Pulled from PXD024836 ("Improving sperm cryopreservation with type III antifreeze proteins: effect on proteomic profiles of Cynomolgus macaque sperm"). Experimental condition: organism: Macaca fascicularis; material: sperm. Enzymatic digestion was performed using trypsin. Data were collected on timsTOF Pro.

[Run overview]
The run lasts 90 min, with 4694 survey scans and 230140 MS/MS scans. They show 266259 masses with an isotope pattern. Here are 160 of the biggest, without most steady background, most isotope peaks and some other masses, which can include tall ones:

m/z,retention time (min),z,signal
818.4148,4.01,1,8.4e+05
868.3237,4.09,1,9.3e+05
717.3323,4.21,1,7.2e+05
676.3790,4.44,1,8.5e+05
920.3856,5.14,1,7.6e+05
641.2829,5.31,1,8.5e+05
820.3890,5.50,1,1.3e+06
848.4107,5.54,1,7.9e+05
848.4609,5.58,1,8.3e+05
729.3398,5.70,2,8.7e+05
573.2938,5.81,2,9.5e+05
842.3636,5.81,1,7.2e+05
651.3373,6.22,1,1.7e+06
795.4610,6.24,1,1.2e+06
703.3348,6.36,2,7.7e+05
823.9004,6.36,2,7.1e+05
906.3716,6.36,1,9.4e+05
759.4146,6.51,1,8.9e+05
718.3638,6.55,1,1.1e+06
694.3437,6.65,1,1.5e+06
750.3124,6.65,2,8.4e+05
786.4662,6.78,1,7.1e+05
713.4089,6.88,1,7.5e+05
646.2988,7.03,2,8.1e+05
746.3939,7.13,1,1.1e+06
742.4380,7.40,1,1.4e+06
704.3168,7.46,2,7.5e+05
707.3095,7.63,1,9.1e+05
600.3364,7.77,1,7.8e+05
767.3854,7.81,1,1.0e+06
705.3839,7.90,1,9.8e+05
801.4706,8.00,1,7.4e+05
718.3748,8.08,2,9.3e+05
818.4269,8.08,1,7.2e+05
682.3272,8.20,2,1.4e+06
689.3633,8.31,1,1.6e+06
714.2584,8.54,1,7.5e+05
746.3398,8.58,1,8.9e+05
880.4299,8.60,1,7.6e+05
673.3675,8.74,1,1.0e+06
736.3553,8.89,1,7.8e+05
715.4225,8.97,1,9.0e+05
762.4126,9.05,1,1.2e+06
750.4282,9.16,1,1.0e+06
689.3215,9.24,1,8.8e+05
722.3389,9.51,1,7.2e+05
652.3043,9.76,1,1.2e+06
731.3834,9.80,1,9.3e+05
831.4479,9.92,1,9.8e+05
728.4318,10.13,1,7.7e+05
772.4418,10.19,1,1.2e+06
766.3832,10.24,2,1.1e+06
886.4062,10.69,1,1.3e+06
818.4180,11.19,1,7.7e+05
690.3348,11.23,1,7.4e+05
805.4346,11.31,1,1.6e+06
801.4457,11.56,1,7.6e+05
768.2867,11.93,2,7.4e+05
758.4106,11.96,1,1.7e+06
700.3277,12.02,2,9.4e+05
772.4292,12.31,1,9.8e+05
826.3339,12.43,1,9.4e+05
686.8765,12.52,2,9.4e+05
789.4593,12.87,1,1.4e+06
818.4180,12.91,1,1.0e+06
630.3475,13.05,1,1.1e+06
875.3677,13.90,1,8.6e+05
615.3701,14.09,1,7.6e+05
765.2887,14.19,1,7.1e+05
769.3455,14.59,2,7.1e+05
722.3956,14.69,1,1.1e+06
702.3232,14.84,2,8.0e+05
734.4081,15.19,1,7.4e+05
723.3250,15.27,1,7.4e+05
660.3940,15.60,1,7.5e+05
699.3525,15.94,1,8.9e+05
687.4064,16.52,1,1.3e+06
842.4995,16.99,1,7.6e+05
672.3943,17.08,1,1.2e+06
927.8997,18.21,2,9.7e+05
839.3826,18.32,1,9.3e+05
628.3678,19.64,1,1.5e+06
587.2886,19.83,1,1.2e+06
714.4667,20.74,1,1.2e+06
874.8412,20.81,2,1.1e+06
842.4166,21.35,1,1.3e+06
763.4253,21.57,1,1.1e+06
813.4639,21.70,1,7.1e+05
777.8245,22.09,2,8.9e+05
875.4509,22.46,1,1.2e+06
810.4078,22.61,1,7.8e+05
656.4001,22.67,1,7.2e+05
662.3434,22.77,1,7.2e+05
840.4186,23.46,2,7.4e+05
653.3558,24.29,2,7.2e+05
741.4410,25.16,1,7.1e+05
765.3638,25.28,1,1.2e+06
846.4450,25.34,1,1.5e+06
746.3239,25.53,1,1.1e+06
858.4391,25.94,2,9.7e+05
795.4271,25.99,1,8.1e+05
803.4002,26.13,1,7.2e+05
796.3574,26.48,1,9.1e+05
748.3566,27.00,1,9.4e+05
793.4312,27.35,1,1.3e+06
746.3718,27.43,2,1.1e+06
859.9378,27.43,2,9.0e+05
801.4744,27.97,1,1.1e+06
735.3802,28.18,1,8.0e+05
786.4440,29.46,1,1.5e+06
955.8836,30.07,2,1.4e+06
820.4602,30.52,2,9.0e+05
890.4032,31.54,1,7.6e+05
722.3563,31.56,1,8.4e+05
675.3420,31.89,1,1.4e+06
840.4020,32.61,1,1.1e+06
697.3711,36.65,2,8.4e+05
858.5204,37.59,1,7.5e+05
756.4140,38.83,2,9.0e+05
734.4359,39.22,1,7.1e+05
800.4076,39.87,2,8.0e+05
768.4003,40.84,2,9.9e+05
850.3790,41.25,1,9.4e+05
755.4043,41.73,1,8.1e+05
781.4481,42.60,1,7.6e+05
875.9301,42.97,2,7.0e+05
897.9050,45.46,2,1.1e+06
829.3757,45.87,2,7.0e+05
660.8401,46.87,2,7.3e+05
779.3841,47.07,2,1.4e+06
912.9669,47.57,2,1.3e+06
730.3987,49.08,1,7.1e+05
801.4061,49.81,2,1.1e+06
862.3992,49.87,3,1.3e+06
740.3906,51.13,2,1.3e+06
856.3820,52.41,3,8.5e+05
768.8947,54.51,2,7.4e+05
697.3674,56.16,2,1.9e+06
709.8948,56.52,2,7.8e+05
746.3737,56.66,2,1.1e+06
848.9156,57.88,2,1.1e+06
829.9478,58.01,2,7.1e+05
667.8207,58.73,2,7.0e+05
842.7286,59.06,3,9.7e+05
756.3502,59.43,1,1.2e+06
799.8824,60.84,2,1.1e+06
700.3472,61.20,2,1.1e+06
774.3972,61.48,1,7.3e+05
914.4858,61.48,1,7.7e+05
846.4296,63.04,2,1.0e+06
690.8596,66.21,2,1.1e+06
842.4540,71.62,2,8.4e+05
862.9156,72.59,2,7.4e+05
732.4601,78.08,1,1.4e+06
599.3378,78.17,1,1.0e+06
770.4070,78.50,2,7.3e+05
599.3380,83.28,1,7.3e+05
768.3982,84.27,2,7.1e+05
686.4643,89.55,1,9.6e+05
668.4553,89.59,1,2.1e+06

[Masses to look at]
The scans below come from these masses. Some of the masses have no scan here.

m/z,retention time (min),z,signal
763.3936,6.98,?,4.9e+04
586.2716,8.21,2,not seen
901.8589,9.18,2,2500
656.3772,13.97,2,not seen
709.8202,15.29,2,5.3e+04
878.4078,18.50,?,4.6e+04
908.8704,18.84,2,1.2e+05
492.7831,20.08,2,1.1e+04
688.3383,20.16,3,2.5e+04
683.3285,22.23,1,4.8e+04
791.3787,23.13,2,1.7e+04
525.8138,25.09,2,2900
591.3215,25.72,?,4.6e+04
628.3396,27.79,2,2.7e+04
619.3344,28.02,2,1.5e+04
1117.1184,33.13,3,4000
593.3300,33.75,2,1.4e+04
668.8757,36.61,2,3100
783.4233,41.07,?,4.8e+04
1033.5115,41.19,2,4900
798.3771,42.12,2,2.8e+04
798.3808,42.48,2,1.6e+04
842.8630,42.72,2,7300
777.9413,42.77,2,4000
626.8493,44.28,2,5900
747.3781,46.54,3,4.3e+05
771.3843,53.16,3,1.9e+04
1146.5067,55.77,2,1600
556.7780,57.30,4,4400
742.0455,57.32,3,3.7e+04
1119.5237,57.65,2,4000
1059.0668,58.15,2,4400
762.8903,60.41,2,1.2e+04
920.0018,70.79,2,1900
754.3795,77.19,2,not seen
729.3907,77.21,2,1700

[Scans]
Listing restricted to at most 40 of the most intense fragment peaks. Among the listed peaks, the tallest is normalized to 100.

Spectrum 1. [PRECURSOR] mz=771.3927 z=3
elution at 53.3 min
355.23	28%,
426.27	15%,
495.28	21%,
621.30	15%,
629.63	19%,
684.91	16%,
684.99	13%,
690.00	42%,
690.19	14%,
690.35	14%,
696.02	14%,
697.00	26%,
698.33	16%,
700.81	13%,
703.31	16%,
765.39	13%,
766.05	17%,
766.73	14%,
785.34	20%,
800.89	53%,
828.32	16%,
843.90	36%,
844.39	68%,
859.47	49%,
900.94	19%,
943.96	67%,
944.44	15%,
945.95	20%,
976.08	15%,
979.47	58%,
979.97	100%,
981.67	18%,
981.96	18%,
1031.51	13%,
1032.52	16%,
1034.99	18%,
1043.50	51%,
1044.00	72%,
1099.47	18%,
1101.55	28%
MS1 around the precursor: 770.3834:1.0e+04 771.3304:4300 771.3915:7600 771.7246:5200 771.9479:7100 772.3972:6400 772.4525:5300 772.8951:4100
Fragment ions: 859.47 y(7); 1031.51 y(9) +GD; 843.90 y(15)^2; 943.96 y(17)^2 +SL; 979.47 y(18)^2 +A; 1043.50 y(19)^2 +Q; 355.23 b(3) +ILQ; 426.27 b(4) +A; 1034.99 y(19)-NH3^2; 495.28 b(5)-H2O; 765.39 precursor-H2O^3; 844.39 y(15)^2+i; 979.97 y(18)^2+i; 1044.00 y(19)^2+i
Match: ILQASLSSLC[Carbamidomethyl]HAGDPNFNIVR
Match confidence: 0.90

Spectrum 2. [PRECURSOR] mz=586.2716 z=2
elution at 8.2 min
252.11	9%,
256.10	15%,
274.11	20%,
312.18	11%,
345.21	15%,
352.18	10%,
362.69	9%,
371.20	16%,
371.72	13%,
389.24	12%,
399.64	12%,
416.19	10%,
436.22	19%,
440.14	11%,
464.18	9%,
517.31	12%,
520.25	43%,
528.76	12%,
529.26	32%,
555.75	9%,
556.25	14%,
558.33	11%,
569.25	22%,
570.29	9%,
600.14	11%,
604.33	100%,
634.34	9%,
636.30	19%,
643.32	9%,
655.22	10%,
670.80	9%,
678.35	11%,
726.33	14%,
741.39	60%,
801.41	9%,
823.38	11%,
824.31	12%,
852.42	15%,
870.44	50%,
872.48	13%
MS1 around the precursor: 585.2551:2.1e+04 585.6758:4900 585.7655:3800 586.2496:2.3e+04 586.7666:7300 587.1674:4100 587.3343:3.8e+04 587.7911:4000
Fragment ions: 389.24 y(3) +TLR; 517.31 y(4) +Q; 604.33 y(5) +S; 741.39 y(6) +H; 371.20 y(6)^2; 870.44 y(7) +E; 528.76 y(8)^2 +W; 362.69 y(6)-NH3^2; 852.42 y(7)-H2O; 520.25 y(8)-NH3^2; 274.11 a(2)
Match: DWEHSQTLR
Match confidence: 0.99

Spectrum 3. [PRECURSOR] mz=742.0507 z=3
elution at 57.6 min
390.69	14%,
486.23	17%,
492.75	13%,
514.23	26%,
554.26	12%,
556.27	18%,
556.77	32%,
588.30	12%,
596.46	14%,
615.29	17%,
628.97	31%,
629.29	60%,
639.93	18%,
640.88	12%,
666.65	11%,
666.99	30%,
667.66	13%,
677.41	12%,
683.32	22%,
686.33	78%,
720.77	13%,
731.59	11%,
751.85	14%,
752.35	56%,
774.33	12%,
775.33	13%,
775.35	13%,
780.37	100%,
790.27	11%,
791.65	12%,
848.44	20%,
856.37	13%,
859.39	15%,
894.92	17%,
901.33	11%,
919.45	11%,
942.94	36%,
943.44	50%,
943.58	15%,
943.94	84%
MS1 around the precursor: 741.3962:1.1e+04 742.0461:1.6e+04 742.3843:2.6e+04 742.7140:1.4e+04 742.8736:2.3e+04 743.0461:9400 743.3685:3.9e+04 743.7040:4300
Fragment ions: 683.32 y(6); 780.37 y(7) +P; 556.27 y(10)^2 +PPH; 686.33 y(12)^2 +PY; 751.85 y(13)^2 +M; 942.94 y(17)^2; 628.97 y(17)^3; 666.65 y(18)^3 +L; 629.29 y(11)-NH3^2; 514.23 internal-PADVM; 943.44 y(17)^2+i; 943.94 y(17)^2+2i
Match: ILLPADVMPYPPHPPC[Carbamidomethyl]PPGR
Match confidence: 0.90

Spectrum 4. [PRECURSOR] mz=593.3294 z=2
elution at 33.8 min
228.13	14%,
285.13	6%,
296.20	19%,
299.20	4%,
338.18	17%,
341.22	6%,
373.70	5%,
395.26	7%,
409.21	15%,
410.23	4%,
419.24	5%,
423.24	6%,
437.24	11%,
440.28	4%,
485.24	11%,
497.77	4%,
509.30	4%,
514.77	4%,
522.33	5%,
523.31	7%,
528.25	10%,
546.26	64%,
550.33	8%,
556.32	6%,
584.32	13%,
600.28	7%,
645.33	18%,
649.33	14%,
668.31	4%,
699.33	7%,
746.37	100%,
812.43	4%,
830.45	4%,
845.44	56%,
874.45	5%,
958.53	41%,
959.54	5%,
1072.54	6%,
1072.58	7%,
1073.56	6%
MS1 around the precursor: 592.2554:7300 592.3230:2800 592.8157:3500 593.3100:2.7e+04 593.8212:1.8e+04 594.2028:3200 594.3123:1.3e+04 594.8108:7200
Fragment ions: 409.21 y(3) +FDK; 546.26 y(4) +H; 645.33 y(5) +V; 746.37 y(6) +T; 373.70 y(6)^2; 845.44 y(7) +V; 958.53 y(8) +L; 1072.58 y(9) +N; 228.13 b(2) +LN; 341.22 b(3) +L; 440.28 b(4) +V; 528.25 y(4)-H2O; 584.32 precursor-H2O^2; 285.13 internal-HF; 338.18 internal-TVH; 485.24 internal-TVHF
Match: LNLVTVHFDK
Match confidence: 0.99

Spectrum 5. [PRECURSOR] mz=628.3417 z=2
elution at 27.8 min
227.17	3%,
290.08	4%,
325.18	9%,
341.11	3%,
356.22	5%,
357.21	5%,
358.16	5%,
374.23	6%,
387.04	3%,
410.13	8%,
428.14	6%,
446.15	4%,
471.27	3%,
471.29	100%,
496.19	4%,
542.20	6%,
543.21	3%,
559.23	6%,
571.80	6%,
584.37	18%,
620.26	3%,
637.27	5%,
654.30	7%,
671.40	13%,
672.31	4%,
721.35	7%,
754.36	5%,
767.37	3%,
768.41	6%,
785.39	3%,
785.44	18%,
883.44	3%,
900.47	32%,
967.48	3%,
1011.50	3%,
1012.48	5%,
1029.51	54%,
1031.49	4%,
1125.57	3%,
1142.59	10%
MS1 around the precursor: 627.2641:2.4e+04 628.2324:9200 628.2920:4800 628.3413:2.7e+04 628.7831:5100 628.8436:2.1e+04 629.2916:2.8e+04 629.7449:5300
Fragment ions: 374.23 y(3) +QVK; 471.29 y(4) +P; 584.37 y(5) +I; 671.40 y(6) +S; 785.44 y(7) +N; 900.47 y(8) +D; 1029.51 y(9) +E; 1142.59 y(10) +L; 571.80 y(10)^2; 227.17 b(2) +IL; 672.31 b(6); 785.39 b(7) +I; 356.22 y(3)-H2O; 357.21 y(3)-NH3; 768.41 y(7)-NH3; 883.44 y(8)-NH3; 1011.50 y(9)-H2O; 1012.48 y(9)-NH3; 1125.57 y(10)-NH3; 654.30 b(6)-H2O; 325.18 internal-PQV; 358.16 internal-LED; 446.15 internal-EDNS
Match: ILEDNSIPQVK
Match confidence: 0.99

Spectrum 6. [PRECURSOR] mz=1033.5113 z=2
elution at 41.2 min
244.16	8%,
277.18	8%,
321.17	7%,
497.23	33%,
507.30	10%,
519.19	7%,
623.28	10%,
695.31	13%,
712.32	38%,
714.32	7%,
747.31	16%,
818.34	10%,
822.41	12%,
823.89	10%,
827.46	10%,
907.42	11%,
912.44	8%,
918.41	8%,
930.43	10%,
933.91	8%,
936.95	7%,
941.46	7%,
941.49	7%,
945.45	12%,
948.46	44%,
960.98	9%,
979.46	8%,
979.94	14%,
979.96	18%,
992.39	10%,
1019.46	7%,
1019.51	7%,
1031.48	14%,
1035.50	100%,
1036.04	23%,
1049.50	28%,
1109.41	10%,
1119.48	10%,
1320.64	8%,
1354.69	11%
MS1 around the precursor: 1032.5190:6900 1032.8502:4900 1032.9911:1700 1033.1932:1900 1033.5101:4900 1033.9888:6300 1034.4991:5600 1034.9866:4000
Fragment ions: no assignments
Match: no peptide assigned

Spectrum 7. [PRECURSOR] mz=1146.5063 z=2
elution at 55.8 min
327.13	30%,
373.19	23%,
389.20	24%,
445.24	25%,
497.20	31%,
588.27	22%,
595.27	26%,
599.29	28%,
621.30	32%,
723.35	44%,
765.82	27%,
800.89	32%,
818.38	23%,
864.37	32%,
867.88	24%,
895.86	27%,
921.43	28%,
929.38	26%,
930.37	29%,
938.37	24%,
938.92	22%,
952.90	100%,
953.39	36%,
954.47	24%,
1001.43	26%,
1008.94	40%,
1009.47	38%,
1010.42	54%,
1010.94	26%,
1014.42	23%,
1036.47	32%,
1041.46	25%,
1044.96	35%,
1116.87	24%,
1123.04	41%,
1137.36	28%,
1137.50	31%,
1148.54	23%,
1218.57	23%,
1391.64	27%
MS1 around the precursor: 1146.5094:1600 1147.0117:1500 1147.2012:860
Fragment ions: 389.20 y(4); 373.19 b(3) +IVC[Carbamidomethyl]; 1218.57 b(11)-H2O; 1137.50 precursor-H2O^2
Match: IVC[Carbamidomethyl]SYVGENTLC[Carbamidomethyl]ESQYLAGE
Match confidence: 0.55
Lower-ranked matches: something else [0.45]

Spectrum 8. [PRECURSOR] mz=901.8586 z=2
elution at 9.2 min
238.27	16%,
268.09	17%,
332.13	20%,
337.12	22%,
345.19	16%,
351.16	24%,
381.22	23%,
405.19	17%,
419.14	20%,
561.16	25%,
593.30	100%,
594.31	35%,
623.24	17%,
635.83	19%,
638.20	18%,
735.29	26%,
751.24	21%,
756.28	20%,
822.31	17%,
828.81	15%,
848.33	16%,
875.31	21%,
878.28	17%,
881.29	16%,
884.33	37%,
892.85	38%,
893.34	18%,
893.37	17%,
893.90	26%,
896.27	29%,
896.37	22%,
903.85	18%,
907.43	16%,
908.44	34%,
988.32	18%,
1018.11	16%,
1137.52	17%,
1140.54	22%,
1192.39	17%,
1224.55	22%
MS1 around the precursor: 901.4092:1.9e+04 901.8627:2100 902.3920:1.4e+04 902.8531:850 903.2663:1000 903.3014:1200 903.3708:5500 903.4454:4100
Fragment ions: 593.30 y(5); 907.43 y(7) +QW; 1137.52 y(9) +TE; 1224.55 y(10) +S; 419.14 b(4); 828.81 b(14)^2; 561.16 b(5)-H2O; 892.85 precursor-H2O^2; 893.34 precursor-NH3^2
Match: ESSDC[Carbamidomethyl]STEQWPDHPK
Match confidence: 0.90

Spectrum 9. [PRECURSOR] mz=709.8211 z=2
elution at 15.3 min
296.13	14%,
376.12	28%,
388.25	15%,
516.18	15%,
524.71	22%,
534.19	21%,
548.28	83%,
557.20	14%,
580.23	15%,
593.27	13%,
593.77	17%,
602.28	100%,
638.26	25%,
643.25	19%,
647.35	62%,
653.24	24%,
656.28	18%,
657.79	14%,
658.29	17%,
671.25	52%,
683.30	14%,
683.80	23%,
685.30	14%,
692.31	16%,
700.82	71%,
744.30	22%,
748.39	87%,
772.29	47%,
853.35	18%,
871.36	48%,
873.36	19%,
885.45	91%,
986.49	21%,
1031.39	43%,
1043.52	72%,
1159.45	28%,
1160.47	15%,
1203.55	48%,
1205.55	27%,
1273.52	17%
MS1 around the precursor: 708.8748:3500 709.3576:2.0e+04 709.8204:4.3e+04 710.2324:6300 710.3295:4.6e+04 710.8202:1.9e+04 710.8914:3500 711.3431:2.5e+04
Fragment ions: 388.25 y(3) +QLK; 548.28 y(4) +C[Carbamidomethyl]; 647.35 y(5) +V; 748.39 y(6) +T; 885.45 y(7) +H; 986.49 y(8) +T; 1043.52 y(9) +G; 1203.55 y(10) +C[Carbamidomethyl]; 602.28 y(10)^2; 376.12 b(3) +SQC[Carbamidomethyl]; 534.19 b(5) +GT; 671.25 b(6) +H; 772.29 b(7) +T; 871.36 b(8) +V; 1031.39 b(9) +C[Carbamidomethyl]; 1159.45 b(10) +Q; 580.23 b(10)^2; 593.27 y(10)-H2O^2; 593.77 y(10)-NH3^2; 657.79 y(11)-NH3^2; 516.18 b(5)-H2O; 653.24 b(6)-H2O; 853.35 b(8)-H2O; 643.25 a(6); 744.30 a(7); 700.82 precursor-H2O^2; 296.13 internal-GTH; 658.29 y(11)-NH3^2+i
Match: SQC[Carbamidomethyl]GTHTVC[Carbamidomethyl]QLK
Match confidence: 0.99

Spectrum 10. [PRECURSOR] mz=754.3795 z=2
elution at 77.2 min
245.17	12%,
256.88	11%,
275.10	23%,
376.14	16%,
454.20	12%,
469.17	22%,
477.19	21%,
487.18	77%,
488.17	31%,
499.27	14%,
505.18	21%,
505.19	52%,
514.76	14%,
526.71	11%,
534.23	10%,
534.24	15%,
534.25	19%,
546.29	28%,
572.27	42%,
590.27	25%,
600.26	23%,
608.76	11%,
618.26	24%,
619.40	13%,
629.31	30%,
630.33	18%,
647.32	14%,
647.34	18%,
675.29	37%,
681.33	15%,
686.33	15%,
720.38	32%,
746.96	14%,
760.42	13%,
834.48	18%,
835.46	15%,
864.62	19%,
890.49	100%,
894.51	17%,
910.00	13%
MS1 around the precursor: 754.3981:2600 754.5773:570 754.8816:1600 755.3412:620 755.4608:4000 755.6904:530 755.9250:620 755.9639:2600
Fragment ions: 720.38 y(6); 890.49 y(8) +GL; 275.10 b(2) +[Gln->pyro-Glu]-QY; 505.19 b(4) +ET; 618.26 b(5) +I; 675.29 b(6) +G; 487.18 b(4)-H2O; 600.26 b(5)-H2O; 376.14 a(3); 590.27 a(5)
Match: [Gln->pyro-Glu]-QYETIGLDFTIPK
Match confidence: 0.90

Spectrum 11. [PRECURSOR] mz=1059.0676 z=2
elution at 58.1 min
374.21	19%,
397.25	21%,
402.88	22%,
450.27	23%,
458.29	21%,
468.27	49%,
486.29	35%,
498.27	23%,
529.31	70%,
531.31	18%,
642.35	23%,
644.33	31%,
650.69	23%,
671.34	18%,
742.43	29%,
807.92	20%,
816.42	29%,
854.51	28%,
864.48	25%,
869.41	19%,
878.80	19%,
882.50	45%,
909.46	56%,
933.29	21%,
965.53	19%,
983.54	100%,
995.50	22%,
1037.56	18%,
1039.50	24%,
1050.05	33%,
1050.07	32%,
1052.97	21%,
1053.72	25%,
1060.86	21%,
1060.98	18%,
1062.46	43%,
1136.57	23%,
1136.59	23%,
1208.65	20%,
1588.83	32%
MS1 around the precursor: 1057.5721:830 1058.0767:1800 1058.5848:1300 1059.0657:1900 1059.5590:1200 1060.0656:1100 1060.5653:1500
Fragment ions: 529.31 y(5); 644.33 y(6) +D; 909.46 y(9) +PPA; 816.42 y(15)^2; 486.29 b(5); 882.50 b(8) +PLW; 983.54 b(9) +T; 1208.65 b(11) +PQ; 1588.83 b(15); 468.27 b(5)-H2O; 864.48 b(8)-H2O; 965.53 b(9)-H2O; 458.29 a(5); 1050.05 precursor-H2O^2; 498.27 internal-PLWT
Match: LVTTAPLWTPQPPADPGSLR
Match confidence: 0.90

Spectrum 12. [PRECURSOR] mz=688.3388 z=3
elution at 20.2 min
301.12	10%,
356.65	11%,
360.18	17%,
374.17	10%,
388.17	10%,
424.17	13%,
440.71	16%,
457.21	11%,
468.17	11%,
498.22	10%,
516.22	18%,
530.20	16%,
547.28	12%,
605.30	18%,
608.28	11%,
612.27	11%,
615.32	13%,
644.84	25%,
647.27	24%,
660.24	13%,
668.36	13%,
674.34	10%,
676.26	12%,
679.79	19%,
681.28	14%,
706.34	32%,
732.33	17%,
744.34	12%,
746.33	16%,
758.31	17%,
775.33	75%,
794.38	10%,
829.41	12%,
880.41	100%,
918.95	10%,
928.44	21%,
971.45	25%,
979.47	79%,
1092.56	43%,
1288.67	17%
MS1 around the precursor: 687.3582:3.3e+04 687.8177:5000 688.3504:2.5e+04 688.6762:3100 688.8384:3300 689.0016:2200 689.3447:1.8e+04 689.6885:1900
Fragment ions: 605.30 y(5); 706.34 y(6) +T; 880.41 y(8) +SS; 440.71 y(8)^2; 979.47 y(9) +V; 1092.56 y(10) +I; 1288.67 y(12) +PV; 644.84 y(12)^2; 615.32 b(5); 775.33 b(6) +C[Carbamidomethyl]; 388.17 b(6)^2; 971.45 b(8) +PV; 758.31 b(6)-NH3; 301.12 internal-HY
Match: [Carbamyl]-VQDKTC[Carbamidomethyl]PVIVSSTAHYSK
Match confidence: 0.35
Lower-ranked matches: something else [0.65]

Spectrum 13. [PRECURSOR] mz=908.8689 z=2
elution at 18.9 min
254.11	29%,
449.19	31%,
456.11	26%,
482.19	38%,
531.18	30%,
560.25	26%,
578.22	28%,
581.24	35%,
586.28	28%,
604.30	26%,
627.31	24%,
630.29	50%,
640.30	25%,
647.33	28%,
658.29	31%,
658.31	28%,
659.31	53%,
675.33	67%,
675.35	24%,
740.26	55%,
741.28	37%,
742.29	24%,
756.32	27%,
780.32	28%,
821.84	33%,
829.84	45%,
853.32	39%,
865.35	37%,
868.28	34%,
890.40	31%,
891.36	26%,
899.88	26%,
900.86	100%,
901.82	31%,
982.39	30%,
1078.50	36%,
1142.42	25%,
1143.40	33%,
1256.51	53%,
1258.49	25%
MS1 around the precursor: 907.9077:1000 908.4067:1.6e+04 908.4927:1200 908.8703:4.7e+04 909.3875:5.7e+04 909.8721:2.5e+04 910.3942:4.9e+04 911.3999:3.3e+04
Fragment ions: 740.26 y(6); 982.39 y(8) +EL; 1142.42 y(9) +C[Carbamidomethyl]; 829.84 y(14)^2; 675.33 b(7); 658.29 b(7)-NH3; 647.33 a(7)
Match: ASTSTNIC[Carbamidomethyl]ELC[Carbamidomethyl]TC[Carbamidomethyl]GDK
Match confidence: 0.90

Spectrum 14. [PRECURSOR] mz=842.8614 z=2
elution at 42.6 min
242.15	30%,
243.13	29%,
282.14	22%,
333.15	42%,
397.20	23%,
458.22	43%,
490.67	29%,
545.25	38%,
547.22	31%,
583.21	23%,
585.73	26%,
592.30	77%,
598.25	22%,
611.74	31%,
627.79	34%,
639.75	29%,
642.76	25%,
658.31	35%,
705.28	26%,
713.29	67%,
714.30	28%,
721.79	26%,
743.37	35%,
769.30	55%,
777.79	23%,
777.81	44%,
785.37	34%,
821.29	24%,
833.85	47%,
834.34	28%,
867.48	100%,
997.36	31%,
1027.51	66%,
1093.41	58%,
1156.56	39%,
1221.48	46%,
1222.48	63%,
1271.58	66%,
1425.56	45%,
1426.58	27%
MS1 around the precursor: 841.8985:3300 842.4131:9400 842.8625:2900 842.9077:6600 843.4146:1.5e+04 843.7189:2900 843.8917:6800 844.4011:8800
Fragment ions: 592.30 y(5); 458.22 b(4); 545.25 b(5) +S; 705.28 b(6) +C[Carbamidomethyl]; 490.67 b(8)^2 +DC[Carbamidomethyl]; 1093.41 b(9) +L; 547.22 b(9)^2; 1221.48 b(10) +Q; 639.75 b(11)^2 +G; 1425.56 b(12) +F; 713.29 b(12)^2; 242.15 y(2)-H2O; 243.13 y(2)-NH3; 833.85 precursor-H2O^2; 834.34 precursor-NH3^2; 333.15 internal-QGF; 1222.48 b(10)+i
Match: KEAESC[Carbamidomethyl]DC[Carbamidomethyl]LQGFQL
Match confidence: 0.99

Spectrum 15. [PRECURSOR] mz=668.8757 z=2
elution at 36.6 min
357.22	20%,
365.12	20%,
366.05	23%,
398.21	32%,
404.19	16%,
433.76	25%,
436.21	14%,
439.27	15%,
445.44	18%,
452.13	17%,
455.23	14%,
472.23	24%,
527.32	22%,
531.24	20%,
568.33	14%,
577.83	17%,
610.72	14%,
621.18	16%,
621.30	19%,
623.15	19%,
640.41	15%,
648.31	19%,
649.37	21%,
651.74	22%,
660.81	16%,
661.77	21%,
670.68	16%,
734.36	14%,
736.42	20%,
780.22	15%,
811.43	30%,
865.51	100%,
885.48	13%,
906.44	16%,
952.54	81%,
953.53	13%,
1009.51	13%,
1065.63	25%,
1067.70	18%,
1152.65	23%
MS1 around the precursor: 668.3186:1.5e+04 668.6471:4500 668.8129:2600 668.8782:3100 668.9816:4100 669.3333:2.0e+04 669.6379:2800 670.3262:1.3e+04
Fragment ions: 527.32 y(5); 640.41 y(6) +L; 865.51 y(8) +PQ; 952.54 y(9) +S; 1065.63 y(10) +L; 1152.65 y(11) +S; 472.23 b(5); 439.27 y(4)-NH3; 568.33 y(11)-NH3^2
Match: SPSLSPQLAAPIR
Match confidence: 0.99

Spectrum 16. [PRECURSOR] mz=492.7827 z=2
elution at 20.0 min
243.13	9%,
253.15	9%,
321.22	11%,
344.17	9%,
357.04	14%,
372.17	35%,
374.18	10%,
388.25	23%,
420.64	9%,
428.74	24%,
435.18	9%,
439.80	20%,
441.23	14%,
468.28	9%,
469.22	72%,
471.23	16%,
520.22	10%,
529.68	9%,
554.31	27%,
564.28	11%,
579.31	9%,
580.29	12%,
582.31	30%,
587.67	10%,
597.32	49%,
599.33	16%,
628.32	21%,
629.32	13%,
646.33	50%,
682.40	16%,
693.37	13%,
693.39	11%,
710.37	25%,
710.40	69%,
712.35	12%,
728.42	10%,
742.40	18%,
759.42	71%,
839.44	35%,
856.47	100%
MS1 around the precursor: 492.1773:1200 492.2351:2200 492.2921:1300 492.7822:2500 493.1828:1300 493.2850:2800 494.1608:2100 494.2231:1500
Fragment ions: 388.25 y(3) +LQK; 646.33 y(5) +EE; 759.42 y(6) +I; 856.47 y(7) +P; 428.74 y(7)^2; 468.28 b(4); 597.32 b(5) +E; 710.40 b(6) +L; 628.32 y(5)-H2O; 742.40 y(6)-NH3; 839.44 y(7)-NH3; 579.31 b(5)-H2O; 580.29 b(5)-NH3; 693.37 b(6)-NH3; 243.13 internal-IE; 372.17 internal-IEE; 469.22 internal-PIEE; 582.31 internal-PIEEL; 710.37 internal-PIEELQ
Match: KPIEELQK
Match confidence: 0.99

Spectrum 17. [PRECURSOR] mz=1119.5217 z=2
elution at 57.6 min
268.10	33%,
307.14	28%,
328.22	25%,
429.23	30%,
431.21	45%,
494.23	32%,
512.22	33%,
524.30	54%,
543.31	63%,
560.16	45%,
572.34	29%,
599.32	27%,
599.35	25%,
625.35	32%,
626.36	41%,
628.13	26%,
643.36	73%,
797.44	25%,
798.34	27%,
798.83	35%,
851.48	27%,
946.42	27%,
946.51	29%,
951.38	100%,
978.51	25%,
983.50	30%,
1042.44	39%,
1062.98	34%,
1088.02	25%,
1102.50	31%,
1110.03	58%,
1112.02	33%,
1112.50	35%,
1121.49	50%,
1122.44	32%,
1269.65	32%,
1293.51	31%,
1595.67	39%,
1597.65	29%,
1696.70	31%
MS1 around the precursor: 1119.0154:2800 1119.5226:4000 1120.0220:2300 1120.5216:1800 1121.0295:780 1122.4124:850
Fragment ions: 1121.49 y(9); 328.22 b(3) +LTI; 643.36 b(6) +VDT; 797.44 b(8) +PG; 946.42 y(17)-H2O^2; 524.30 b(5)-H2O; 625.35 b(6)-H2O; 983.50 b(10)-H2O; 1110.03 precursor-H2O^2; 429.23 internal-TIVD
Match: LTIVDTPGFGDAVNNTEC[Carbamidomethyl]WK via the M+1 peak
Match confidence: 0.50
Lower-ranked matches: something else [0.50]

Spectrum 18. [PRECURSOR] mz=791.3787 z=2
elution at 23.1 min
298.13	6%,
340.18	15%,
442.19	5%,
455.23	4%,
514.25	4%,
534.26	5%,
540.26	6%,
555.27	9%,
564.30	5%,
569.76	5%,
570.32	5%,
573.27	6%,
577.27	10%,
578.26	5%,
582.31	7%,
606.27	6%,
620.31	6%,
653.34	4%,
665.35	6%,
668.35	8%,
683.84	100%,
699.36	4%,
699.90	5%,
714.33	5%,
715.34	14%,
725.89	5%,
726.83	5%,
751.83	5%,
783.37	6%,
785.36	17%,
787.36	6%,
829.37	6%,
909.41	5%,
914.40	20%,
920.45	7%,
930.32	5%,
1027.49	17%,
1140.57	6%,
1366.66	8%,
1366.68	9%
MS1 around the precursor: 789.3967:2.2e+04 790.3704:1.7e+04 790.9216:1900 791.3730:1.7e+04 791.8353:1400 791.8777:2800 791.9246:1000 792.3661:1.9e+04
Fragment ions: 577.27 y(4); 714.33 y(5) +H; 785.36 y(6) +A; 914.40 y(7) +E; 1027.49 y(8) +I; 514.25 y(8)^2; 1140.57 y(9) +L; 1366.68 y(11) +PE; 683.84 y(11)^2; 442.19 b(4); 555.27 b(5) +L; 668.35 b(6) +I; 340.18 internal-PEL; 582.31 internal-PELIE; 653.34 internal-PELIEA
Match: SQPELIEAHIC[Carbamidomethyl]ER
Match confidence: 0.99

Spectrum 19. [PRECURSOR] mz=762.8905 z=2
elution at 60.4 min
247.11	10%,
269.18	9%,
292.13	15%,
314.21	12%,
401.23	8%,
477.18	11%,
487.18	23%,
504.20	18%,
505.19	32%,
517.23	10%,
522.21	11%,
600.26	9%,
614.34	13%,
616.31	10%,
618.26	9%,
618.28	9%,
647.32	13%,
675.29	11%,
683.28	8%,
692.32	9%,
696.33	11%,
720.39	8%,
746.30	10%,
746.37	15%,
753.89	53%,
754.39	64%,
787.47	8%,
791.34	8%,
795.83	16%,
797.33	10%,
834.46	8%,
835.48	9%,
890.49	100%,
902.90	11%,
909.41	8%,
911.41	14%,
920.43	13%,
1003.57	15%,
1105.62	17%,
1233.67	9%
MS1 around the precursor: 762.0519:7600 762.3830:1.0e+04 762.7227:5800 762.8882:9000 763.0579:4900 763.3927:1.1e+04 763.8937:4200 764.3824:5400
Against scan 10, the neutral mass is about 17.02 Da heavier. Recurring here: that scan's y(6) and y(8). Shifted by that mass: scan 10's b(2) to 292.13, b(4) to 522.21, b(6) to 692.32.
Fragment ions: 720.39 y(6); 890.49 y(8) +GL; 1003.57 y(9) +I; 1233.67 y(11) +ET; 292.13 b(2) +QY; 522.21 b(4) +ET; 692.32 b(6) +IG; 920.43 b(8) +LD; 504.20 b(4)-H2O; 505.19 b(4)-NH3; 618.28 b(5)-NH3; 675.29 b(6)-NH3; 753.89 precursor-H2O^2; 754.39 precursor-NH3^2
Match: QYETIGLDFTIPK
Match confidence: 0.99

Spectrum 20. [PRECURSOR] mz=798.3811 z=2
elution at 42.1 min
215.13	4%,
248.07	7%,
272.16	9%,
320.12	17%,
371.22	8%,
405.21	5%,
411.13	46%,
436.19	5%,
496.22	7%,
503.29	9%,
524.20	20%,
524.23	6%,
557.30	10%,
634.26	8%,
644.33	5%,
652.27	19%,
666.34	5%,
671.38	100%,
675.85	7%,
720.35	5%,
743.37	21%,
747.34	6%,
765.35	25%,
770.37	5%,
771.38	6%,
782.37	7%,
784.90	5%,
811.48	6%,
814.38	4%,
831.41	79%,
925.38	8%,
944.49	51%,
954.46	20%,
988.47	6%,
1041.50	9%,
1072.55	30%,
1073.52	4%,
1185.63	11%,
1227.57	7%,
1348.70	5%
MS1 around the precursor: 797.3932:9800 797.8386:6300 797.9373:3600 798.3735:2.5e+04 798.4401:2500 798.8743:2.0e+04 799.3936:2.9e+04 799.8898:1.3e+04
Fragment ions: 503.29 y(4); 671.38 y(6) +PA; 831.41 y(7) +C[Carbamidomethyl]; 944.49 y(8) +L; 1072.55 y(9) +Q; 1185.63 y(10) +L; 1348.70 y(11) +Y; 248.07 b(2) +SC[Carbamidomethyl]; 411.13 b(3) +Y; 524.20 b(4) +L; 652.27 b(5) +Q; 765.35 b(6) +L; 925.38 b(7) +C[Carbamidomethyl]; 557.30 y(5)-NH3; 814.38 y(7)-NH3; 666.34 y(11)-NH3^2; 634.26 b(5)-H2O; 747.34 b(6)-H2O
Match: SC[Carbamidomethyl]YLQLC[Carbamidomethyl]PALNTR
Match confidence: 0.99

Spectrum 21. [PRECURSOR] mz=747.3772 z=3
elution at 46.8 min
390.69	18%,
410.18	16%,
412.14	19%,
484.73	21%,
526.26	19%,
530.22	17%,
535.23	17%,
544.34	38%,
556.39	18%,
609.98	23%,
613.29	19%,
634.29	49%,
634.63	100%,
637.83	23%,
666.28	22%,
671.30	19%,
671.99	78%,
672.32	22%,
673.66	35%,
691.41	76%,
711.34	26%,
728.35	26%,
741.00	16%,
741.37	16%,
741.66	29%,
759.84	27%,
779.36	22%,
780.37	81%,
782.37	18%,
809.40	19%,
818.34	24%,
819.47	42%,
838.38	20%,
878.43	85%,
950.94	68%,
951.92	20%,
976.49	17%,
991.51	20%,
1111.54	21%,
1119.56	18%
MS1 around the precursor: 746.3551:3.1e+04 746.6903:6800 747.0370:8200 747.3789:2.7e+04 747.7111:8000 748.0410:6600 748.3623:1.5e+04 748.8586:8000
Relative to scan 3, the neutral mass is about 15.98 Da heavier. Recurring here: scan 3's y(7). Moved by the same mass, divided by the ion's charge: scan 3's y(13)^2 to 759.84, y(17)^2 to 950.94, y(17)^3 to 634.29, y(18)^3 to 671.99.
Fragment ions: 780.37 y(7); 390.69 y(7)^2; 1111.54 y(10) +PPH; 759.84 y(13)^2 +M[Oxidation]PY; 809.40 y(14)^2 +V; 950.94 y(17)^2 +PAD; 634.29 y(17)^3; 671.99 y(18)^3 +L; 741.37 precursor-H2O^3; 634.63 y(17)^3+i
Match: ILLPADVM[Oxidation]PYPPHPPC[Carbamidomethyl]PPGR
Match confidence: 0.90

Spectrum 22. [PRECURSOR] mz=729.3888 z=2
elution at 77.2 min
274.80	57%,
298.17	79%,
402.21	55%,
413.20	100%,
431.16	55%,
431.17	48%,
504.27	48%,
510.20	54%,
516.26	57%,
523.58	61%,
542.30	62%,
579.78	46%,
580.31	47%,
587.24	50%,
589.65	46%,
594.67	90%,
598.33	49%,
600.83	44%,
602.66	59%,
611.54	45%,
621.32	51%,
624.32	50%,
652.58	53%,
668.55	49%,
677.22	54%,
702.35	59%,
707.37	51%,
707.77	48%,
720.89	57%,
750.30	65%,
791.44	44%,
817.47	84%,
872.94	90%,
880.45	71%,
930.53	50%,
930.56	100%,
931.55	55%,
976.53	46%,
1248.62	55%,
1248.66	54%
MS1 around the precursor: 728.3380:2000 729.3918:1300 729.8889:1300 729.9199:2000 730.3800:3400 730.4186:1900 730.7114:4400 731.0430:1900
Fragment ions: 817.47 y(7); 930.56 y(8) +L; 624.32 y(11)^2 +SDD; 413.20 b(4); 720.89 precursor-NH3^2
Match: PLSDDLLESLLSR
Match confidence: 0.55
Lower-ranked matches: something else [0.45]

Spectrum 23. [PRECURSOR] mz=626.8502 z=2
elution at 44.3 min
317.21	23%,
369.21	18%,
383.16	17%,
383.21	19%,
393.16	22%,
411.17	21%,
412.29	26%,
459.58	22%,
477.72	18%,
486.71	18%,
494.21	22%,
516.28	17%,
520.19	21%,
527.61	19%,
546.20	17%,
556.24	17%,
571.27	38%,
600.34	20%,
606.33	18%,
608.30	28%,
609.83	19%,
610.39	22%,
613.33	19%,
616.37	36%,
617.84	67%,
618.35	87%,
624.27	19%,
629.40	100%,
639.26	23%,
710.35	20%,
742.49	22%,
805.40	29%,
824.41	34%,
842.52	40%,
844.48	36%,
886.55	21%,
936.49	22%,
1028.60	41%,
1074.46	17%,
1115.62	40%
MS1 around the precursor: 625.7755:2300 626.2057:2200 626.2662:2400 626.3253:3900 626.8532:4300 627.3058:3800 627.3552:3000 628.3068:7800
Fragment ions: 317.21 y(3) +GLK; 842.52 y(8); 1028.60 y(9) +W; 1115.62 y(10) +S; 411.17 b(3) +HSW; 936.49 b(8); 610.39 y(6)-H2O; 393.16 b(3)-H2O; 494.21 b(4)-H2O; 805.40 b(7)-H2O; 617.84 precursor-H2O^2; 618.35 precursor-NH3^2; 369.21 internal-PTLG
Match: HSWTIPTLGLK
Match confidence: 0.75
Lower-ranked matches: something else [0.25]

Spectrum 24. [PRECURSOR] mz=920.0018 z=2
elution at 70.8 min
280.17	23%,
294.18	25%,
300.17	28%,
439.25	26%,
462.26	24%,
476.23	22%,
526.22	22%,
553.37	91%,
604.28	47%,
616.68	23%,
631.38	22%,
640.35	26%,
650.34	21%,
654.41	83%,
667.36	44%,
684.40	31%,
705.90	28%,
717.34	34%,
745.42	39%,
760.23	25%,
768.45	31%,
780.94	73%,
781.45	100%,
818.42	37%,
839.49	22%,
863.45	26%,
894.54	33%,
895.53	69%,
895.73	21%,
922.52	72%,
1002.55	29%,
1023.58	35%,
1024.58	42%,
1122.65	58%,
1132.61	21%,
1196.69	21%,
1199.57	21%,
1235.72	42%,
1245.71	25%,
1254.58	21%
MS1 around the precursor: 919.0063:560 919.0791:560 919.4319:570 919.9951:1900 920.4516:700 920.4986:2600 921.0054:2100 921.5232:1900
Fragment ions: 684.40 y(7); 894.54 y(9) +PI; 1023.58 y(10) +E; 1122.65 y(11) +V; 1235.72 y(12) +I; 780.94 y(15)^2 +PEV; 604.28 b(5); 439.25 internal-PEVI; 667.36 internal-PEVIVE; 781.45 y(15)^2+i; 1024.58 y(10)+i
Match: MFPEVIVEPIPIGQAAK
Match confidence: 0.90

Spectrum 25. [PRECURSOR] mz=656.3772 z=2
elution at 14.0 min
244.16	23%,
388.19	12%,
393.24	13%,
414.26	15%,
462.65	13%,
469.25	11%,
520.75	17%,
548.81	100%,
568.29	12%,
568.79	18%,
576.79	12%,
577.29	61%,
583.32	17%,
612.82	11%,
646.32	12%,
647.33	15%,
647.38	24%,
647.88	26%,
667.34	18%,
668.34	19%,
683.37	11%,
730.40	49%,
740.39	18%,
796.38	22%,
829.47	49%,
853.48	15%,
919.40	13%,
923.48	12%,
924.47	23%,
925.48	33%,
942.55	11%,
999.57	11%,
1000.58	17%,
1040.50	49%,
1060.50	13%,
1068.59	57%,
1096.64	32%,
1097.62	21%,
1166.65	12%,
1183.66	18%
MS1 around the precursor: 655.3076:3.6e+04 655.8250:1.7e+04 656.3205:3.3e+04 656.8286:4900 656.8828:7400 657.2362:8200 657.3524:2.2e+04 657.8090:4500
Fragment ions: 244.16 y(2) +PK; 414.26 y(4) +GL; 730.40 y(7) +QTS; 829.47 y(8) +V; 942.55 y(9) +L; 999.57 y(10) +G; 1096.64 y(11) +P; 548.81 y(11)^2; 1183.66 y(12) +S; 1068.59 b(11); 583.32 b(12)^2 +P; 1166.65 y(12)-NH3; 469.25 b(10)-H2O^2; 647.38 precursor-H2O^2; 647.88 precursor-H2O^2+i
Match: KSPGLVQTSGLPK
Match confidence: 0.99

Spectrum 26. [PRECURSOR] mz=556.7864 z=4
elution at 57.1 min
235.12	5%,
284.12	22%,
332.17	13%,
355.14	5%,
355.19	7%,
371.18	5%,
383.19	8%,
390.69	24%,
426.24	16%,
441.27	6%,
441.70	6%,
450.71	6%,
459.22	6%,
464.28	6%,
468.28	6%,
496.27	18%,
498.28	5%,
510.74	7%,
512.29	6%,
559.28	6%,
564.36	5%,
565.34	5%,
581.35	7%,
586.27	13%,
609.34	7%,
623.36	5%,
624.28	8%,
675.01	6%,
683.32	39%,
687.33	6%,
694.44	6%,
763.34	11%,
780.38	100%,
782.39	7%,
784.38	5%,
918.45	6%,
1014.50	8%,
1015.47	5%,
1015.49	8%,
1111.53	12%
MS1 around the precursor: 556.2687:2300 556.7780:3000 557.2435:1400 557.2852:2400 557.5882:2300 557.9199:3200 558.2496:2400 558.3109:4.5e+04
Against scan 21, this peptide measures about 15.99 Da lighter. Shared peaks include scan 21's y(7), y(7)^2 and y(10).
Fragment ions: 426.24 y(4); 586.27 y(5) +C[Carbamidomethyl]; 683.32 y(6) +P; 780.38 y(7) +P; 390.69 y(7)^2; 459.22 y(8)^2 +H; 1014.50 y(9) +P; 1111.53 y(10) +P; 371.18 y(10)^3; 623.36 b(6); 763.34 y(7)-NH3; 450.71 y(8)-NH3^2; 235.12 internal-PH; 284.12 internal-PAD; 332.17 internal-PPH; 383.19 internal-PADV
Match: ILLPADVMPYPPHPPC[Carbamidomethyl]PPGR
Match confidence: 0.90

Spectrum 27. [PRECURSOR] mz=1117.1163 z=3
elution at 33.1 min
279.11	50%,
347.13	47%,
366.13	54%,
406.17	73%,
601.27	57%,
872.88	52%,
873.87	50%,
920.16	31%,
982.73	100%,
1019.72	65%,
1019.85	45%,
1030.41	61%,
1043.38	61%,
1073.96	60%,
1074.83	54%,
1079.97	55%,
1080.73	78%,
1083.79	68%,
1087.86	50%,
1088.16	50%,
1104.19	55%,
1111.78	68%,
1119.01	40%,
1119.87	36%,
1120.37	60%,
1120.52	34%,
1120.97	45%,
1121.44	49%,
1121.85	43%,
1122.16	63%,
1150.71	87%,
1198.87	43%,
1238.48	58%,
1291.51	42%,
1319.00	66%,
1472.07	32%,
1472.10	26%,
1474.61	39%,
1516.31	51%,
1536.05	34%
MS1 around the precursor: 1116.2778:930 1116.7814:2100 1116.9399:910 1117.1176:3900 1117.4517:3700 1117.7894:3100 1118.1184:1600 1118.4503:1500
Fragment ions: 872.88 y(15)^2; 1238.48 y(21)^2; 1472.10 y(25)^2; 406.17 b(3) +NYQ
Match: NYQPPLC[Carbamidomethyl]QEC[Carbamidomethyl]PGC[Carbamidomethyl]PSPC[Carbamidomethyl]GEHISC[Carbamidomethyl]AEC[Carbamidomethyl]LK via the M+1 peak
Match confidence: 0.60
Lower-ranked matches: something else [0.40]

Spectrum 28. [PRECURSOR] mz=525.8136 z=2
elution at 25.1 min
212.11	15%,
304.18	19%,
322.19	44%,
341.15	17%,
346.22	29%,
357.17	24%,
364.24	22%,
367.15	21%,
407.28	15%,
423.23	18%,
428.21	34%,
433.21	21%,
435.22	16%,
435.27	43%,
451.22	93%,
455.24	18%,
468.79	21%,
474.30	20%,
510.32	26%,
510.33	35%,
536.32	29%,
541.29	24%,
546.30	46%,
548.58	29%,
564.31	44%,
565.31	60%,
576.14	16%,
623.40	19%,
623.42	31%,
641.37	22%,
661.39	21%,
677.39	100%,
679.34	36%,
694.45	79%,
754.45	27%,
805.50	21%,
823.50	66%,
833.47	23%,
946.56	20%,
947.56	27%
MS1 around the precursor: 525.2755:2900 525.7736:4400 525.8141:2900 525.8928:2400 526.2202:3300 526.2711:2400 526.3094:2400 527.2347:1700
Fragment ions: 510.33 y(4); 623.42 y(5) +I; 694.45 y(6) +A; 823.50 y(7) +E; 468.79 y(8)^2 +L; 357.17 b(3) +NLE; 428.21 b(4) +A; 541.29 b(5) +I; 805.50 y(7)-H2O; 322.19 internal-AIH; 435.27 internal-AIHI; 451.22 internal-EAIH
Match: NLEAIHIIK
Match confidence: 0.98

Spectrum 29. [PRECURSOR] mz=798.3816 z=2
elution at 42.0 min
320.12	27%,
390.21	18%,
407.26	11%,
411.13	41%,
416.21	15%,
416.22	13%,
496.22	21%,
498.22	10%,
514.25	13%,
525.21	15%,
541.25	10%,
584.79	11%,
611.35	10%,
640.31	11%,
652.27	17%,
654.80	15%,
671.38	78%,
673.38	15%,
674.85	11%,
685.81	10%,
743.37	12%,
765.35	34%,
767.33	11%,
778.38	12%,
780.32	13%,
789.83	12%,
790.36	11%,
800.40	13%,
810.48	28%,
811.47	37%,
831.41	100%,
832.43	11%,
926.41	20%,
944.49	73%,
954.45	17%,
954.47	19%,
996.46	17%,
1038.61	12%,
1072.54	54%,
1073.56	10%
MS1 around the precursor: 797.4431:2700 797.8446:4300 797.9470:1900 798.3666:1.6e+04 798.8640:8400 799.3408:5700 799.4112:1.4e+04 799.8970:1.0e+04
The same precursor as scan 20 and at about the same time. Recurring here: that scan's b(3), b(5), b(6), y(6), y(7), y(8) and y(9).
Fragment ions: 390.21 y(3) +NTR; 671.38 y(6) +PAL; 831.41 y(7) +C[Carbamidomethyl]; 416.21 y(7)^2; 944.49 y(8) +L; 1072.54 y(9) +Q; 674.85 y(11)^2 +YL; 411.13 b(3) +SC[Carbamidomethyl]Y; 652.27 b(5) +LQ; 765.35 b(6) +L
Match: SC[Carbamidomethyl]YLQLC[Carbamidomethyl]PALNTR
Match confidence: 0.99

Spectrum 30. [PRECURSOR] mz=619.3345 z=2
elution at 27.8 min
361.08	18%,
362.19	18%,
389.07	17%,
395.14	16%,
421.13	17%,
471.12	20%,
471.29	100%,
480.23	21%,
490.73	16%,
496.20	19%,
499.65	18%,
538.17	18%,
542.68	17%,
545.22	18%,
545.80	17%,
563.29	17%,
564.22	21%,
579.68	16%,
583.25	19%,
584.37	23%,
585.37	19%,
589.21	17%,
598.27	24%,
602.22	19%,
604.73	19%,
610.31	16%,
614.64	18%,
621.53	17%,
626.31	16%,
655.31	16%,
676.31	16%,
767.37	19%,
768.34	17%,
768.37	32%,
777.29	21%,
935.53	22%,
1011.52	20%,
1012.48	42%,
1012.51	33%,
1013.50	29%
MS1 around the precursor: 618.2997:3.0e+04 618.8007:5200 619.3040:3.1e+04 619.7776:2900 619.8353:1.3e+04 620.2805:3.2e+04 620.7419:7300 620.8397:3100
Fragment ions: 471.29 y(4); 584.37 y(5) +I; 1011.52 y(9)
Match: ILEDNS[Dehydrated]IPQVK
Match confidence: 0.15
Lower-ranked matches: ILED[Dehydrated]NSIPQVK [0.15]; ILE[Dehydrated]DNSIPQVK [0.10]; something else [0.60]
The site of the modification is ambiguous.

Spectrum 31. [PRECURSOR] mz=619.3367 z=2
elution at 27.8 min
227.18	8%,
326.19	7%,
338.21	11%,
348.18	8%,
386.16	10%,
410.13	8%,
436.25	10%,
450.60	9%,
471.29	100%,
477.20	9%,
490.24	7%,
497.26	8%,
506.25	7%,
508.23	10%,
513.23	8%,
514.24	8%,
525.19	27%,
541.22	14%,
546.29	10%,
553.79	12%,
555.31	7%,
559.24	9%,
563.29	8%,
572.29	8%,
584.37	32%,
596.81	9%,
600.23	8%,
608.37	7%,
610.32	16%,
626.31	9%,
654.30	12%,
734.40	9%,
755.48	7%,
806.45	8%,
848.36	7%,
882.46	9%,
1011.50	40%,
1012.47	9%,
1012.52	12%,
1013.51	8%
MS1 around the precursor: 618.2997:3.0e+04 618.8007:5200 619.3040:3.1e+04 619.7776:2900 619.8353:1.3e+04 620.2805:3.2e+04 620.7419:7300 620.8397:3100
Fragment ions: 471.29 y(4); 584.37 y(5) +I; 882.46 y(8) +DNS[Dehydrated]; 1011.50 y(9) +E; 506.25 y(9)^2; 227.18 b(2) +IL; 654.30 b(6); 553.79 y(10)-H2O^2; 338.21 b(3)-H2O; 626.31 a(6); 610.32 precursor-H2O^2
Match: ILEDNS[Dehydrated]IPQVK
Match confidence: 0.20
Lower-ranked matches: ILED[Dehydrated]NSIPQVK [0.15]; something else [0.65]
The site of the modification is ambiguous.

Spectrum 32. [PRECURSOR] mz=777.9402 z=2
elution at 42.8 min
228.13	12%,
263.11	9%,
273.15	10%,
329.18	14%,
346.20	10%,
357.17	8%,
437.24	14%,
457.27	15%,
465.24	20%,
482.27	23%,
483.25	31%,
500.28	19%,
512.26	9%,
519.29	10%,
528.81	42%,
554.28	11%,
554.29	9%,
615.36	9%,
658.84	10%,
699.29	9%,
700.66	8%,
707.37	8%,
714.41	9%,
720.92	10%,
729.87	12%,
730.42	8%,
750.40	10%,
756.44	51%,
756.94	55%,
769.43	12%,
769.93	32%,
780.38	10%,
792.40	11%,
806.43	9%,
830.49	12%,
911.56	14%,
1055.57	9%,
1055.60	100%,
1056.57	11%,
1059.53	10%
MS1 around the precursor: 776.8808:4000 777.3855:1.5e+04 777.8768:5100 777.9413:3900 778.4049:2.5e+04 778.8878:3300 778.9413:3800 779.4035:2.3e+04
Fragment ions: 830.49 y(7); 1055.60 y(9) +PQ; 228.13 b(3) +AGV; 329.18 b(4) +T; 500.28 b(5) +K[Carbamyl]; 482.27 b(5)-H2O; 483.25 b(5)-NH3; 707.37 b(7)-H2O; 769.43 precursor-NH3^2; 554.29 internal-PQTNL
Match: AGVTK[Carbamyl]PQTNLLELK
Match confidence: 0.40
Lower-ranked matches: something else [0.60]

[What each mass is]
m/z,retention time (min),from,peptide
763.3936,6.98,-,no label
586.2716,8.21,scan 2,DWEHSQTLR
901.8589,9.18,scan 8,ESSDC[Carbamidomethyl]STEQWPDHPK
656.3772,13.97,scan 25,KSPGLVQTSGLPK
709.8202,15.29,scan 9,SQC[Carbamidomethyl]GTHTVC[Carbamidomethyl]QLK
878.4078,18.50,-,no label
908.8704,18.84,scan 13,ASTSTNIC[Carbamidomethyl]ELC[Carbamidomethyl]TC[Carbamidomethyl]GDK
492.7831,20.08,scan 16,KPIEELQK
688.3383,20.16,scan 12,[Carbamyl]-VQDKTC[Carbamidomethyl]PVIVSSTAHYSK (only a guess)
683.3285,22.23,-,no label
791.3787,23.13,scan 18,SQPELIEAHIC[Carbamidomethyl]ER
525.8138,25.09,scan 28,NLEAIHIIK
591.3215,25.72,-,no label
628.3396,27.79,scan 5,ILEDNSIPQVK
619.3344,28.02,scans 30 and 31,ILEDNS[Dehydrated]IPQVK (only a guess)
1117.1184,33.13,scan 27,NYQPPLC[Carbamidomethyl]QEC[Carbamidomethyl]PGC[Carbamidomethyl]PSPC[Carbamidomethyl]GEHISC[Carbamidomethyl]AEC[Carbamidomethyl]LK via the M+1 peak (uncertain)
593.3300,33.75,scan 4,LNLVTVHFDK
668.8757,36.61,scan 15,SPSLSPQLAAPIR
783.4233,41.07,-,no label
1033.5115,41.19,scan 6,no label
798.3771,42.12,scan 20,SC[Carbamidomethyl]YLQLC[Carbamidomethyl]PALNTR
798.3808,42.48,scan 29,SC[Carbamidomethyl]YLQLC[Carbamidomethyl]PALNTR
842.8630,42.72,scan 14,KEAESC[Carbamidomethyl]DC[Carbamidomethyl]LQGFQL
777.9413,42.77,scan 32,AGVTK[Carbamyl]PQTNLLELK (only a guess)
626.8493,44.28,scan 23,HSWTIPTLGLK (uncertain)
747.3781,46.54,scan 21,ILLPADVM[Oxidation]PYPPHPPC[Carbamidomethyl]PPGR
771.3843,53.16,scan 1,ILQASLSSLC[Carbamidomethyl]HAGDPNFNIVR
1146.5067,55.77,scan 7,IVC[Carbamidomethyl]SYVGENTLC[Carbamidomethyl]ESQYLAGE (uncertain)
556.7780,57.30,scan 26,ILLPADVMPYPPHPPC[Carbamidomethyl]PPGR
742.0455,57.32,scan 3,ILLPADVMPYPPHPPC[Carbamidomethyl]PPGR
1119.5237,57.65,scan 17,LTIVDTPGFGDAVNNTEC[Carbamidomethyl]WK via the M+1 peak (only a guess)
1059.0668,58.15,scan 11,LVTTAPLWTPQPPADPGSLR
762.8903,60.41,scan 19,QYETIGLDFTIPK
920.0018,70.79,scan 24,MFPEVIVEPIPIGQAAK
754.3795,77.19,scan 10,[Gln->pyro-Glu]-QYETIGLDFTIPK
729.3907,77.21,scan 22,PLSDDLLESLLSR (uncertain)